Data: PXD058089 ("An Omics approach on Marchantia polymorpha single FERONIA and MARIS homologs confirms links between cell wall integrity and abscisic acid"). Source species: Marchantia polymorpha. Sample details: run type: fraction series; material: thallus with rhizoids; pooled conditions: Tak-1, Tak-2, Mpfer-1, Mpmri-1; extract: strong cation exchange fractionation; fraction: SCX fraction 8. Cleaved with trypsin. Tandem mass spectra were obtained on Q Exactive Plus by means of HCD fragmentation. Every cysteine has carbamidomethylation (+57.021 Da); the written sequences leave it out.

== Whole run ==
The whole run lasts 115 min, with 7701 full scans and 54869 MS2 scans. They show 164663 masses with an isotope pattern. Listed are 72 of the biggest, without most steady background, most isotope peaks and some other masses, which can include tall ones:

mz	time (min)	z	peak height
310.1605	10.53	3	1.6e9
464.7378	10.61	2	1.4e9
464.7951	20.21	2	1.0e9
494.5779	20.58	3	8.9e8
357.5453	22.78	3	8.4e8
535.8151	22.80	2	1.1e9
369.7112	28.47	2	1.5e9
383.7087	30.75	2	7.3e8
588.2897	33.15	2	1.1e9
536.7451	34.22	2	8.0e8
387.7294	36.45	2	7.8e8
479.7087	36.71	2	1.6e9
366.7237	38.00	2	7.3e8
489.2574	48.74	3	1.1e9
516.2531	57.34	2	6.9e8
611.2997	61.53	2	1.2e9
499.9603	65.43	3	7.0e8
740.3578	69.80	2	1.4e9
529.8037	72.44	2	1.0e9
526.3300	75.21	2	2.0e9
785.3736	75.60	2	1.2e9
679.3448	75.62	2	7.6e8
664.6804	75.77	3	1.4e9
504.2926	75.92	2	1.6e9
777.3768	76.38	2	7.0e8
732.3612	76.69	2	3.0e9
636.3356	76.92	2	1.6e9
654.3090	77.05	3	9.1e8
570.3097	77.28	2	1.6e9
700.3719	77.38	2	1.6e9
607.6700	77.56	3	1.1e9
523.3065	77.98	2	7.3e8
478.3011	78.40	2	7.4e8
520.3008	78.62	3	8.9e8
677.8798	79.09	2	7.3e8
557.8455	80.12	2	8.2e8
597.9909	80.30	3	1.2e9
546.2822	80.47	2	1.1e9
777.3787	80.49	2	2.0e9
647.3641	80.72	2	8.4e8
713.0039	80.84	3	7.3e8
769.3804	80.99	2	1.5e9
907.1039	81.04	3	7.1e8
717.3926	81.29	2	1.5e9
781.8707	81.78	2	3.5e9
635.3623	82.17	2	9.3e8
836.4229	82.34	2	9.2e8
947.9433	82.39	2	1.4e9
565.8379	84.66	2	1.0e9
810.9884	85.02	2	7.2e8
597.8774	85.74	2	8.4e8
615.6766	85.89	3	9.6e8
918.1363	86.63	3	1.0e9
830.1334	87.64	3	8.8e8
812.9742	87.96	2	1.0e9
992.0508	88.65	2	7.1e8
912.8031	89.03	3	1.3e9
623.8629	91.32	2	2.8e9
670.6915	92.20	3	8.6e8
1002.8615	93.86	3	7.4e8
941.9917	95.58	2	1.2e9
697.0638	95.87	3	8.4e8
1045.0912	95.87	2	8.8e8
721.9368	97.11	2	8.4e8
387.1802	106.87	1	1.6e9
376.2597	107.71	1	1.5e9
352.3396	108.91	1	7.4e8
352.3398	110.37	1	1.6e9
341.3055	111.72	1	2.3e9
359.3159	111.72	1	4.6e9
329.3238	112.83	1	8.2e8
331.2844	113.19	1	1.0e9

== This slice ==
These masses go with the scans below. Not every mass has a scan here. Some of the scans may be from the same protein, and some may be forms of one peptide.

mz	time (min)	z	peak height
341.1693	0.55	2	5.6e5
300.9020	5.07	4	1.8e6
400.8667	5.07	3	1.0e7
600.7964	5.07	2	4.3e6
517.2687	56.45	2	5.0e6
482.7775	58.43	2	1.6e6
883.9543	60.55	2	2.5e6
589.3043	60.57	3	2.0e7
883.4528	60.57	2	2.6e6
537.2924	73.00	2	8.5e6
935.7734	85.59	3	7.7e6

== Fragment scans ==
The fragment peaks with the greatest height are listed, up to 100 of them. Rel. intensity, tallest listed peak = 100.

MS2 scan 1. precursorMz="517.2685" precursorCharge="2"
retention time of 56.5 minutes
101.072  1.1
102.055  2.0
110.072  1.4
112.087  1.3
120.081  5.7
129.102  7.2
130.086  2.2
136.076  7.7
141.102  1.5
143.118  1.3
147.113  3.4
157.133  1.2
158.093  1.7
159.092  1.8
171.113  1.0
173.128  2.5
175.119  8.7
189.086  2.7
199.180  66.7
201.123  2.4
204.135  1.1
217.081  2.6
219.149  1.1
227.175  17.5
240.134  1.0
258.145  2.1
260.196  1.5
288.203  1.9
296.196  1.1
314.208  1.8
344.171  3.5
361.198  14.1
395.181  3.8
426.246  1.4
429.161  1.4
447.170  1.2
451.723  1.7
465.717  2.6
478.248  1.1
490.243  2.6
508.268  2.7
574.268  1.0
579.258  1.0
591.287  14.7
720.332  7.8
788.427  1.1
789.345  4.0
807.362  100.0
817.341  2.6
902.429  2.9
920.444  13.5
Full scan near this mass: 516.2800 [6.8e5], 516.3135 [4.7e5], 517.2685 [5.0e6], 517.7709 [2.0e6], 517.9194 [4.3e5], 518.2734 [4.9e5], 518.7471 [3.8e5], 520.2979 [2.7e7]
Best hit: LLSETEWR
Probability correct: 99%
Peak labels:
m/z 175.119: y(1)
m/z 361.198: y(2)
m/z 490.243: y(3)
m/z 591.287: y(4)
m/z 720.332: y(5)
m/z 807.362: y(6)
m/z 920.444: y(7)
m/z 227.175: b(2)
m/z 314.208: b(3)
m/z 158.093: y(1)-NH3
m/z 344.171: y(2)-NH3
m/z 789.345: y(6)-H2O
m/z 395.181: y(6)-H2O^2+
m/z 902.429: y(7)-H2O
m/z 451.723: y(7)-H2O^2+
m/z 296.196: b(3)-H2O
m/z 199.180: a(2)
m/z 508.268: p-H2O^2+
m/z 173.128: int. LS-CO
m/z 189.086: int. SE-CO
m/z 201.123: int. LS
m/z 217.081: int. SE
m/z 447.170: int. SETE
m/z 102.055: immonium E
m/z 112.087: immonium R-NH3
m/z 159.092: immonium W

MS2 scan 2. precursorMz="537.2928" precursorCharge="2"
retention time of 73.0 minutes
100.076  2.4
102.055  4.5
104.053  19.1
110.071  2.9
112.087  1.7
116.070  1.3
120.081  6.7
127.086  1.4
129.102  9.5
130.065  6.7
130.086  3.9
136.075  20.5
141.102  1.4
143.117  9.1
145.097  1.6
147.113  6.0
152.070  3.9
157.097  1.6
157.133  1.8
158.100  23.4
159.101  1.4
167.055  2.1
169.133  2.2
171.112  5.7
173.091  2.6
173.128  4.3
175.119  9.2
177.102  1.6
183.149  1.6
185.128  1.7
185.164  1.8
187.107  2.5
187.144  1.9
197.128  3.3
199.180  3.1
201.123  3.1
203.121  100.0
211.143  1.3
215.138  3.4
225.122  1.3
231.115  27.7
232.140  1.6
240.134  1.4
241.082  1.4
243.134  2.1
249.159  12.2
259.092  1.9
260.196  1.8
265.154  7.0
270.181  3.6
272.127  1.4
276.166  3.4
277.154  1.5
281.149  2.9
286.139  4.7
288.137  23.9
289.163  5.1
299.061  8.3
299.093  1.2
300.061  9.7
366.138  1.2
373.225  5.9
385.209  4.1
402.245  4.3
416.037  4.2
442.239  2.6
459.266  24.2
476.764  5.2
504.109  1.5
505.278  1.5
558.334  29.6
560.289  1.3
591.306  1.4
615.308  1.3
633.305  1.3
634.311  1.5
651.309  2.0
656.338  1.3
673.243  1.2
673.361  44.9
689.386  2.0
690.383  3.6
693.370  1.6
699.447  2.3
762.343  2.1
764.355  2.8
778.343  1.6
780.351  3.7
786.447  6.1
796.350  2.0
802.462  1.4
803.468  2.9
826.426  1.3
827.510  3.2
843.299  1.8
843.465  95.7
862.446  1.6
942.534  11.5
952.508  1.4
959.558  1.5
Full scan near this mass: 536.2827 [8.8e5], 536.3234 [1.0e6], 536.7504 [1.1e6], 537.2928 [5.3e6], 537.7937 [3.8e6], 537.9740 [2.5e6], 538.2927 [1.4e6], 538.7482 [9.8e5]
Best hit: MVGIDVGLGGR
Probability correct: 99%
Peak labels:
m/z 175.119: y(1)
m/z 232.140: y(2)
m/z 289.163: y(3)
m/z 402.245: y(4)
m/z 459.266: y(5)
m/z 558.334: y(6)
m/z 673.361: y(7)
m/z 786.447: y(8)
m/z 843.465: y(9)
m/z 942.534: y(10)
m/z 231.115: b(2)
m/z 288.137: b(3)
m/z 442.239: y(5)-NH3
m/z 656.338: y(7)-NH3
m/z 385.209: y(8)-NH3^2+
m/z 203.121: a(2)
m/z 129.102: int. VG-CO
m/z 143.117: int. GI-CO
m/z 157.097: int. VG
m/z 171.112: int. GI
m/z 270.181: int. VGI
m/z 286.139: int. GID
m/z 104.053: immonium M
m/z 112.087: immonium R-NH3

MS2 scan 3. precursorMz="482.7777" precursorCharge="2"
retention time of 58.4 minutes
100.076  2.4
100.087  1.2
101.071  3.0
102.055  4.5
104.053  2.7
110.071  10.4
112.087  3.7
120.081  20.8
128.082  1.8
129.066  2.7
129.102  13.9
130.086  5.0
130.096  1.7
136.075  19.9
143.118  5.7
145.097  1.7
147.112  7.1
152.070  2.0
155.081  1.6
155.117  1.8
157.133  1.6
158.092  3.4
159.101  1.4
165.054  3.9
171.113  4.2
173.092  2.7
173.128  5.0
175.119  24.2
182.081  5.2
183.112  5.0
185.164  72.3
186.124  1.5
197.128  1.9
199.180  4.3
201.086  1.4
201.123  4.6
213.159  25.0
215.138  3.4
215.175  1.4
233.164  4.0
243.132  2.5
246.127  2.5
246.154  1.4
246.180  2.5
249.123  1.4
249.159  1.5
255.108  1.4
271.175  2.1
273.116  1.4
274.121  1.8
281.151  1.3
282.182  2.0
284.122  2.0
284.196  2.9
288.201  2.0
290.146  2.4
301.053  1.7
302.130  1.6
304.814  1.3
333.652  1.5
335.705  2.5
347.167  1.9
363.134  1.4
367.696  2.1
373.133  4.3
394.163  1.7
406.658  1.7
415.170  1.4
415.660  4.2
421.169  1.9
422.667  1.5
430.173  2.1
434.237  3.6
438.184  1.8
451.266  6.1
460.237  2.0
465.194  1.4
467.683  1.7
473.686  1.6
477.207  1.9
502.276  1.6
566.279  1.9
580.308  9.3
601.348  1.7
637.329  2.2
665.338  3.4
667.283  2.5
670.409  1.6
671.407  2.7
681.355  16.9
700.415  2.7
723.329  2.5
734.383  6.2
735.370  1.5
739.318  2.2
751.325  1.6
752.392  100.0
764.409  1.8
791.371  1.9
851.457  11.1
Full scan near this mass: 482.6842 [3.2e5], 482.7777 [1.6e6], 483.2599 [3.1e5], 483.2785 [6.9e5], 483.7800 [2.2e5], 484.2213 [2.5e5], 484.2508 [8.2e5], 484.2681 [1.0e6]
Best hit: LVATEYLR
Probability correct: 99%
Peak labels:
m/z 175.119: y(1)
m/z 288.201: y(2)
m/z 451.266: y(3)
m/z 580.308: y(4)
m/z 681.355: y(5)
m/z 752.392: y(6)
m/z 851.457: y(7)
m/z 213.159: b(2)
m/z 284.196: b(3)
m/z 158.092: y(1)-NH3
m/z 271.175: y(2)-NH3
m/z 434.237: y(3)-NH3
m/z 734.383: y(6)-H2O
m/z 735.370: y(6)-NH3
m/z 367.696: y(6)-H2O^2+
m/z 185.164: a(2)
m/z 143.118: int. VA-CO
m/z 145.097: int. AT-CO
m/z 155.081: int. AT-H2O
m/z 171.113: int. VA
m/z 173.092: int. AT
m/z 394.163: int. TEY
m/z 465.194: int. ATEY
m/z 102.055: immonium E
m/z 112.087: immonium R-NH3
m/z 136.075: immonium Y

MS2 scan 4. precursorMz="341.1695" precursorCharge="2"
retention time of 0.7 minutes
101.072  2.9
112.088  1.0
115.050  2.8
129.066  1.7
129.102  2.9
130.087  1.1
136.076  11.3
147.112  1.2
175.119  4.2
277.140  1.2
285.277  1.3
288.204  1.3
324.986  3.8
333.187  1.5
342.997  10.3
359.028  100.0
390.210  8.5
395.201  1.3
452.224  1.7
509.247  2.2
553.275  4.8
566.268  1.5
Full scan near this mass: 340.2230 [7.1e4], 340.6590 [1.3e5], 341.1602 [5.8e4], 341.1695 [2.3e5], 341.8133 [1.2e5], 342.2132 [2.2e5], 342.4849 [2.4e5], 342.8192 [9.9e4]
Best hit: GAYGSAR
Probability correct: 75%
Peak labels:
m/z 175.119: y(1)
m/z 333.187: y(3)
m/z 390.210: y(4)
m/z 553.275: y(5)
m/z 277.140: y(5)^2+
m/z 129.066: b(2)
m/z 101.072: a(2)
m/z 112.088: immonium R-NH3
m/z 136.076: immonium Y

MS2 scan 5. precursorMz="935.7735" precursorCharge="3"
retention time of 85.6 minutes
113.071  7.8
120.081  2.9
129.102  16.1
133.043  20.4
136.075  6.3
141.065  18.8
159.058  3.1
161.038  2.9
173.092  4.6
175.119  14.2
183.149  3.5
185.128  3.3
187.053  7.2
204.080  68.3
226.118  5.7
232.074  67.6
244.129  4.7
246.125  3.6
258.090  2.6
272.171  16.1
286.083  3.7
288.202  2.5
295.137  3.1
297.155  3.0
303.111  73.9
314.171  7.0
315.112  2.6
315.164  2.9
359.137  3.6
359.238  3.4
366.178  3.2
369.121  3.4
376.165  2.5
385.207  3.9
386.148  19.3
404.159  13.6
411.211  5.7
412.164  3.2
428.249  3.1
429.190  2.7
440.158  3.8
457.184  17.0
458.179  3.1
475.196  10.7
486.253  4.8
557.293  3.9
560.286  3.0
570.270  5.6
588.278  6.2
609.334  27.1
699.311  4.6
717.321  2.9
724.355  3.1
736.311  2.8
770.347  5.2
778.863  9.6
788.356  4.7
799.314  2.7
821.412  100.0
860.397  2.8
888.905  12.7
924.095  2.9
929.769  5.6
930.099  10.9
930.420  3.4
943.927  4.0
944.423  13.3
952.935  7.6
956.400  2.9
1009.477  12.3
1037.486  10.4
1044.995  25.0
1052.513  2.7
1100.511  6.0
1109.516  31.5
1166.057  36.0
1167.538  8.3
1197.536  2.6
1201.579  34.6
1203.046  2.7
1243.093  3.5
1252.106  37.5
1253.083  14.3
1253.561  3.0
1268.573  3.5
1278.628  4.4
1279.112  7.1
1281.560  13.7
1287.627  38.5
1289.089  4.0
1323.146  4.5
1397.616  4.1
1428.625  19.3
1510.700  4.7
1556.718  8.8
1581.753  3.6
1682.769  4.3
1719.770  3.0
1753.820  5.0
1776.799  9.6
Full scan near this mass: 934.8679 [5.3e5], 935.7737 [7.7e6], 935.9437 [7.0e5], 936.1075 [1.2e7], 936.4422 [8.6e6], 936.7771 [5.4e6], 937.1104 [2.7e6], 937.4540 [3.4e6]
Best hit: CAATALEALQGYKFDETDPDSYALR
Probability correct: 99%
Peak labels:
m/z 175.119: y(1)
m/z 288.202: y(2)
m/z 359.238: y(3)
m/z 609.334: y(5)
m/z 724.355: y(6)
m/z 821.412: y(7)
m/z 411.211: y(7)^2+
m/z 1037.486: y(9)
m/z 1281.560: y(11)
m/z 1428.625: y(12)
m/z 1556.718: y(13)
m/z 778.863: y(13)^2+
m/z 1719.770: y(14)
m/z 860.397: y(14)^2+
m/z 1776.799: y(15)
m/z 888.905: y(15)^2+
m/z 952.935: y(16)^2+
m/z 1009.477: y(17)^2+
m/z 1044.995: y(18)^2+
m/z 1109.516: y(19)^2+
m/z 1166.057: y(20)^2+
m/z 1201.579: y(21)^2+
m/z 1252.106: y(22)^2+
m/z 1287.627: y(23)^2+
m/z 1323.146: y(24)^2+
m/z 232.074: b(2)
m/z 303.111: b(3)
m/z 404.159: b(4)
m/z 475.196: b(5)
m/z 588.278: b(6)
m/z 717.321: b(7)
m/z 788.356: b(8)
m/z 943.927: y(16)-H2O^2+
m/z 944.423: y(16)-NH3^2+
m/z 1100.511: y(19)-H2O^2+
m/z 1243.093: y(22)-H2O^2+
m/z 1279.112: y(23)-NH3^2+
m/z 386.148: b(4)-H2O
m/z 457.184: b(5)-H2O
m/z 570.270: b(6)-H2O
m/z 699.311: b(7)-H2O
m/z 770.347: b(8)-H2O
m/z 133.043: a(1)
m/z 204.080: a(2)
m/z 376.165: a(4)
m/z 560.286: a(6)
m/z 929.769: p-H2O^3+
m/z 930.099: p-NH3^3+
m/z 173.092: int. AT
m/z 185.128: int. AL
m/z 226.118: int. AAT-H2O
m/z 244.129: int. AAT
m/z 314.171: int. ALE
m/z 315.164: int. AATA
m/z 385.207: int. ALEA
m/z 120.081: immonium F
m/z 136.075: immonium Y

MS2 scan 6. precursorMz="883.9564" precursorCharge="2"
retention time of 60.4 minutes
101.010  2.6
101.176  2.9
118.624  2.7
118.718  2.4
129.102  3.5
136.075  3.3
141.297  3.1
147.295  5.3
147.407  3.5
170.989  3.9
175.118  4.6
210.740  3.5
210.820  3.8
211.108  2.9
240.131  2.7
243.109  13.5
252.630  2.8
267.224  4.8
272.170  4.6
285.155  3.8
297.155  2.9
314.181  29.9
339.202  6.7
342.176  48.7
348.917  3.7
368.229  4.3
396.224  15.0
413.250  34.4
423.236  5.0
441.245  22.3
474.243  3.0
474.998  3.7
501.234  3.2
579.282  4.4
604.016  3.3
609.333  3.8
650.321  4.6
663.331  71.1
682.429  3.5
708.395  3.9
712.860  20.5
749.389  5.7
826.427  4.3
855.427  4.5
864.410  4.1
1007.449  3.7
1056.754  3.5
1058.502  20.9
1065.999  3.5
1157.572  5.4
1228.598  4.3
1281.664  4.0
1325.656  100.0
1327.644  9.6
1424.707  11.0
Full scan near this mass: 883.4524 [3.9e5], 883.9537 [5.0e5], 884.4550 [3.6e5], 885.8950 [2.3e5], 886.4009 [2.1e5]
Best hit: GGAGVVPAVGHDVGGYTPR picked at isotope +1
Probability correct: 99%
Peak labels:
m/z 175.118: y(1)
m/z 272.170: y(2)
m/z 650.321: y(6)
m/z 749.389: y(7)
m/z 864.410: y(8)
m/z 501.234: y(9)^2+
m/z 1058.502: y(10)
m/z 1157.572: y(11)
m/z 579.282: y(11)^2+
m/z 1228.598: y(12)
m/z 1325.656: y(13)
m/z 663.331: y(13)^2+
m/z 1424.707: y(14)
m/z 712.860: y(14)^2+
m/z 826.427: y(17)^2+
m/z 243.109: b(4)
m/z 342.176: b(5)
m/z 441.245: b(6)
m/z 609.333: b(8)
m/z 708.395: b(9)
m/z 423.236: b(6)-H2O
m/z 314.181: a(5)
m/z 413.250: a(6)
m/z 285.155: int. GAGV
m/z 136.075: immonium Y

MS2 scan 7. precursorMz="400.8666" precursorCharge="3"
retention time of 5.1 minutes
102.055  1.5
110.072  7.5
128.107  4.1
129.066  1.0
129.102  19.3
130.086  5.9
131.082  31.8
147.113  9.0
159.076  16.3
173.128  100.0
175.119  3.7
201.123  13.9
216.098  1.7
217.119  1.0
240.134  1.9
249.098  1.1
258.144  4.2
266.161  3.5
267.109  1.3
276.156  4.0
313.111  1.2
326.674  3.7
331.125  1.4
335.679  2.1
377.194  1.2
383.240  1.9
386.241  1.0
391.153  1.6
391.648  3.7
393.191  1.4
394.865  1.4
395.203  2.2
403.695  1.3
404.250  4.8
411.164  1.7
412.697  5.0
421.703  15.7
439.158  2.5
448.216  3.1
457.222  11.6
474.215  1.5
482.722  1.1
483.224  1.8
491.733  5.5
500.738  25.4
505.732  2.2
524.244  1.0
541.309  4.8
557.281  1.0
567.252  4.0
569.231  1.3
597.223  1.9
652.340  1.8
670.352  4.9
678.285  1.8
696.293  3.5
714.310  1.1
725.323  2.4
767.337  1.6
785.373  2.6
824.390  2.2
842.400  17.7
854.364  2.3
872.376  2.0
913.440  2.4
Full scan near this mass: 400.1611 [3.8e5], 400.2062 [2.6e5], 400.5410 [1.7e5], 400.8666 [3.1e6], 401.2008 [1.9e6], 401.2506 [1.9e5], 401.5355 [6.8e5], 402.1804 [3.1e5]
Best hit: SLSAGDEHKEK
Probability correct: 99%
Peak labels:
m/z 147.113: y(1)
m/z 276.156: y(2)
m/z 404.250: y(3)
m/z 541.309: y(4)
m/z 670.352: y(5)
m/z 335.679: y(5)^2+
m/z 785.373: y(6)
m/z 393.191: y(6)^2+
m/z 842.400: y(7)
m/z 421.703: y(7)^2+
m/z 913.440: y(8)
m/z 457.222: y(8)^2+
m/z 500.738: y(9)^2+
m/z 557.281: y(10)^2+
m/z 201.123: b(2)
m/z 129.102: y(1)-H2O
m/z 130.086: y(1)-NH3
m/z 258.144: y(2)-H2O
m/z 386.241: y(3)-H2O
m/z 652.340: y(5)-H2O
m/z 326.674: y(5)-H2O^2+
m/z 824.390: y(7)-H2O
m/z 412.697: y(7)-H2O^2+
m/z 448.216: y(8)-H2O^2+
m/z 491.733: y(9)-H2O^2+
m/z 173.128: a(2)
m/z 394.865: p-H2O^3+
m/z 129.066: int. AG
m/z 131.082: int. SA-CO
m/z 159.076: int. SA
m/z 216.098: int. SAG
m/z 249.098: int. EH-H2O
m/z 266.161: int. HK
m/z 267.109: int. EH
m/z 331.125: int. SAGD
m/z 377.194: int. EHK-H2O
m/z 395.203: int. EHK
m/z 439.158: int. GDEH
m/z 524.244: int. EHKE
m/z 102.055: immonium E
m/z 110.072: immonium H

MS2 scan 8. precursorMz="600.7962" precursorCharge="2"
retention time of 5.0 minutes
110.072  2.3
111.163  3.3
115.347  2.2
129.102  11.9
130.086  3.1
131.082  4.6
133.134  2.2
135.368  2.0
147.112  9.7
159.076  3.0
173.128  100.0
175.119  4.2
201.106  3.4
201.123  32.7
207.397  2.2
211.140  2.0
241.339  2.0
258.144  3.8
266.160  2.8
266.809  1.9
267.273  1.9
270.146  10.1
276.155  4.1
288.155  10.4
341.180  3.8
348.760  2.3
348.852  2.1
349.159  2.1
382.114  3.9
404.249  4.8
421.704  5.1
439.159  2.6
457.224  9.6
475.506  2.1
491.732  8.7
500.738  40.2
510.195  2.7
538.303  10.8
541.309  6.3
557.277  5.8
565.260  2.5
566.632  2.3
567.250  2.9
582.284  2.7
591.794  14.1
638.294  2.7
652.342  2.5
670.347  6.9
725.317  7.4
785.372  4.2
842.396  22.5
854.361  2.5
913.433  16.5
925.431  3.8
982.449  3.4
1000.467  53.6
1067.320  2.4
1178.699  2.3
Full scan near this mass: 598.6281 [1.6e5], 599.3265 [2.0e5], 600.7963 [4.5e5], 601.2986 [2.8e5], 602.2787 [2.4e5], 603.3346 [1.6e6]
Same neutral mass as scan 7, in a different charge state and at about the same time. Shared peaks include that scan's y(5), y(6), y(7), y(7)^2+, y(8), y(8)^2+, y(9)^2+ and y(10)^2+.
Best hit: SLSAGDEHKEK
Probability correct: 99%
Peak labels:
m/z 147.112: y(1)
m/z 276.155: y(2)
m/z 404.249: y(3)
m/z 541.309: y(4)
m/z 670.347: y(5)
m/z 785.372: y(6)
m/z 842.396: y(7)
m/z 421.704: y(7)^2+
m/z 913.433: y(8)
m/z 457.224: y(8)^2+
m/z 1000.467: y(9)
m/z 500.738: y(9)^2+
m/z 557.277: y(10)^2+
m/z 201.123: b(2)
m/z 288.155: b(3)
m/z 925.431: b(9)
m/z 129.102: y(1)-H2O
m/z 130.086: y(1)-NH3
m/z 258.144: y(2)-H2O
m/z 652.342: y(5)-H2O
m/z 982.449: y(9)-H2O
m/z 491.732: y(9)-H2O^2+
m/z 270.146: b(3)-H2O
m/z 341.180: b(4)-H2O
m/z 173.128: a(2)
m/z 591.794: p-H2O^2+
m/z 131.082: int. SA-CO
m/z 159.076: int. SA
m/z 266.160: int. HK
m/z 439.159: int. GDEH
m/z 110.072: immonium H

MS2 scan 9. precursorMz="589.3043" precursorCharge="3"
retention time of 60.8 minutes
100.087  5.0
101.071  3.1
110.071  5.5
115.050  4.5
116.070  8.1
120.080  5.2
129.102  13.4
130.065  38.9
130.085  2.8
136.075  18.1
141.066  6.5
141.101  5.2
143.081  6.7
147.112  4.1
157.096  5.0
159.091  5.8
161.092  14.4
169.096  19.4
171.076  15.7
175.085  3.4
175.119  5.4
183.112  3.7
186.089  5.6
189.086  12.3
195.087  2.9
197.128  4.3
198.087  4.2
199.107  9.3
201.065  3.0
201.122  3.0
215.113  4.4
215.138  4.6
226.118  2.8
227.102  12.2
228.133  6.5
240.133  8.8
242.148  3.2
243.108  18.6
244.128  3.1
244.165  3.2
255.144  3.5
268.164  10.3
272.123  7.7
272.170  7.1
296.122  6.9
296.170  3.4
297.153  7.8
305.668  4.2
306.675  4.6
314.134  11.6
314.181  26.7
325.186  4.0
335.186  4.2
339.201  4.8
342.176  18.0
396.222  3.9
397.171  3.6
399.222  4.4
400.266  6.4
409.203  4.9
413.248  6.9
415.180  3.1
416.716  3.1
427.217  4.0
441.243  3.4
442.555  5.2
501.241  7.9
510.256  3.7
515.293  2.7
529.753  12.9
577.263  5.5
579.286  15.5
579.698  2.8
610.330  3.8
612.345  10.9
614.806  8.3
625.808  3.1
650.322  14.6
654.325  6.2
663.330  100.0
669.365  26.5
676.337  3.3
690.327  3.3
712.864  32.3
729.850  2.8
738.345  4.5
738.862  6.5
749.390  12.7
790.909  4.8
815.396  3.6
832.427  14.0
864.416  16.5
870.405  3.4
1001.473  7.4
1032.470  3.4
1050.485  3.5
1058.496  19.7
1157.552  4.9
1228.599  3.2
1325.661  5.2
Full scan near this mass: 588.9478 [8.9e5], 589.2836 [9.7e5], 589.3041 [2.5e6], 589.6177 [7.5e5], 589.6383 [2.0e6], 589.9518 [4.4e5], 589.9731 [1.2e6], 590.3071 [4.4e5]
Best hit: GGAGVVPAVGHDVGGYTPR
Probability correct: 99%
Peak labels:
m/z 175.119: y(1)
m/z 272.170: y(2)
m/z 297.153: y(5)^2+
m/z 650.322: y(6)
m/z 749.390: y(7)
m/z 864.416: y(8)
m/z 1001.473: y(9)
m/z 501.241: y(9)^2+
m/z 1058.496: y(10)
m/z 529.753: y(10)^2+
m/z 579.286: y(11)^2+
m/z 1228.599: y(12)
m/z 614.806: y(12)^2+
m/z 1325.661: y(13)
m/z 663.330: y(13)^2+
m/z 712.864: y(14)^2+
m/z 790.909: y(16)^2+
m/z 115.050: b(2)
m/z 186.089: b(3)
m/z 243.108: b(4)
m/z 342.176: b(5)
m/z 441.243: b(6)
m/z 255.144: y(2)-NH3
m/z 654.325: y(13)-H2O^2+
m/z 738.862: b(17)-H2O^2+
m/z 215.113: a(4)
m/z 314.181: a(5)
m/z 413.248: a(6)
m/z 129.102: int. GV-CO
m/z 141.101: int. PA-CO
m/z 157.096: int. GV
m/z 169.096: int. PA
m/z 195.087: int. GH
m/z 197.128: int. VP
m/z 199.107: int. TP
m/z 228.133: int. AGV
m/z 268.164: int. VPA
m/z 272.123: int. DVG
m/z 325.186: int. PAVG
m/z 110.071: immonium H
m/z 136.075: immonium Y

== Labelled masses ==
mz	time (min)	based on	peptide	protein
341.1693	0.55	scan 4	GAYGSAR (uncertain)	RRM domain-containing protein (A0A176W6U7), if the peptide is right
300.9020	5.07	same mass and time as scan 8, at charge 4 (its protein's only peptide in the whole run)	SLSAGDEHKEK	Uncharacterized protein (A0A176WKC5) (rests on one peptide)
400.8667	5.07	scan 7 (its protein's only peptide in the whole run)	SLSAGDEHKEK	Uncharacterized protein (A0A176WKC5) (rests on one peptide)
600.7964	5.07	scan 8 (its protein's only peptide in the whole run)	SLSAGDEHKEK	Uncharacterized protein (A0A176WKC5) (rests on one peptide)
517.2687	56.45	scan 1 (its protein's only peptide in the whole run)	LLSETEWR	Cyclin-dependent kinases regulatory subunit (A0A176VQB5) (rests on one peptide)
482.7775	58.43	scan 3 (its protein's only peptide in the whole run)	LVATEYLR	Actin-related protein 2/3 complex subunit 4 (A0A176WCJ6) (rests on one peptide)
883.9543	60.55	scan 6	GGAGVVPAVGHDVGGYTPR picked at isotope +1	RRM domain-containing protein (A0A176W6U7)
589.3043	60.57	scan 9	GGAGVVPAVGHDVGGYTPR	RRM domain-containing protein (A0A176W6U7)
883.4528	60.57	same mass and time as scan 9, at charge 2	GGAGVVPAVGHDVGGYTPR	RRM domain-containing protein (A0A176W6U7)
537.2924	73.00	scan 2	MVGIDVGLGGR	RRM domain-containing protein (A0A176W6U7)
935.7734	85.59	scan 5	CAATALEALQGYKFDETDPDSYALR	RRM domain-containing protein (A0A176W6U7)

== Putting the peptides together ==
- Scans 2, 5, 6 and 9: 3 peptides of RRM domain-containing protein (AXG93_2490s1210, A0A176W6U7). These scans cover residues 86-104, 183-193 and 273-297 of its 339 residues. Scan 4 may belong here too.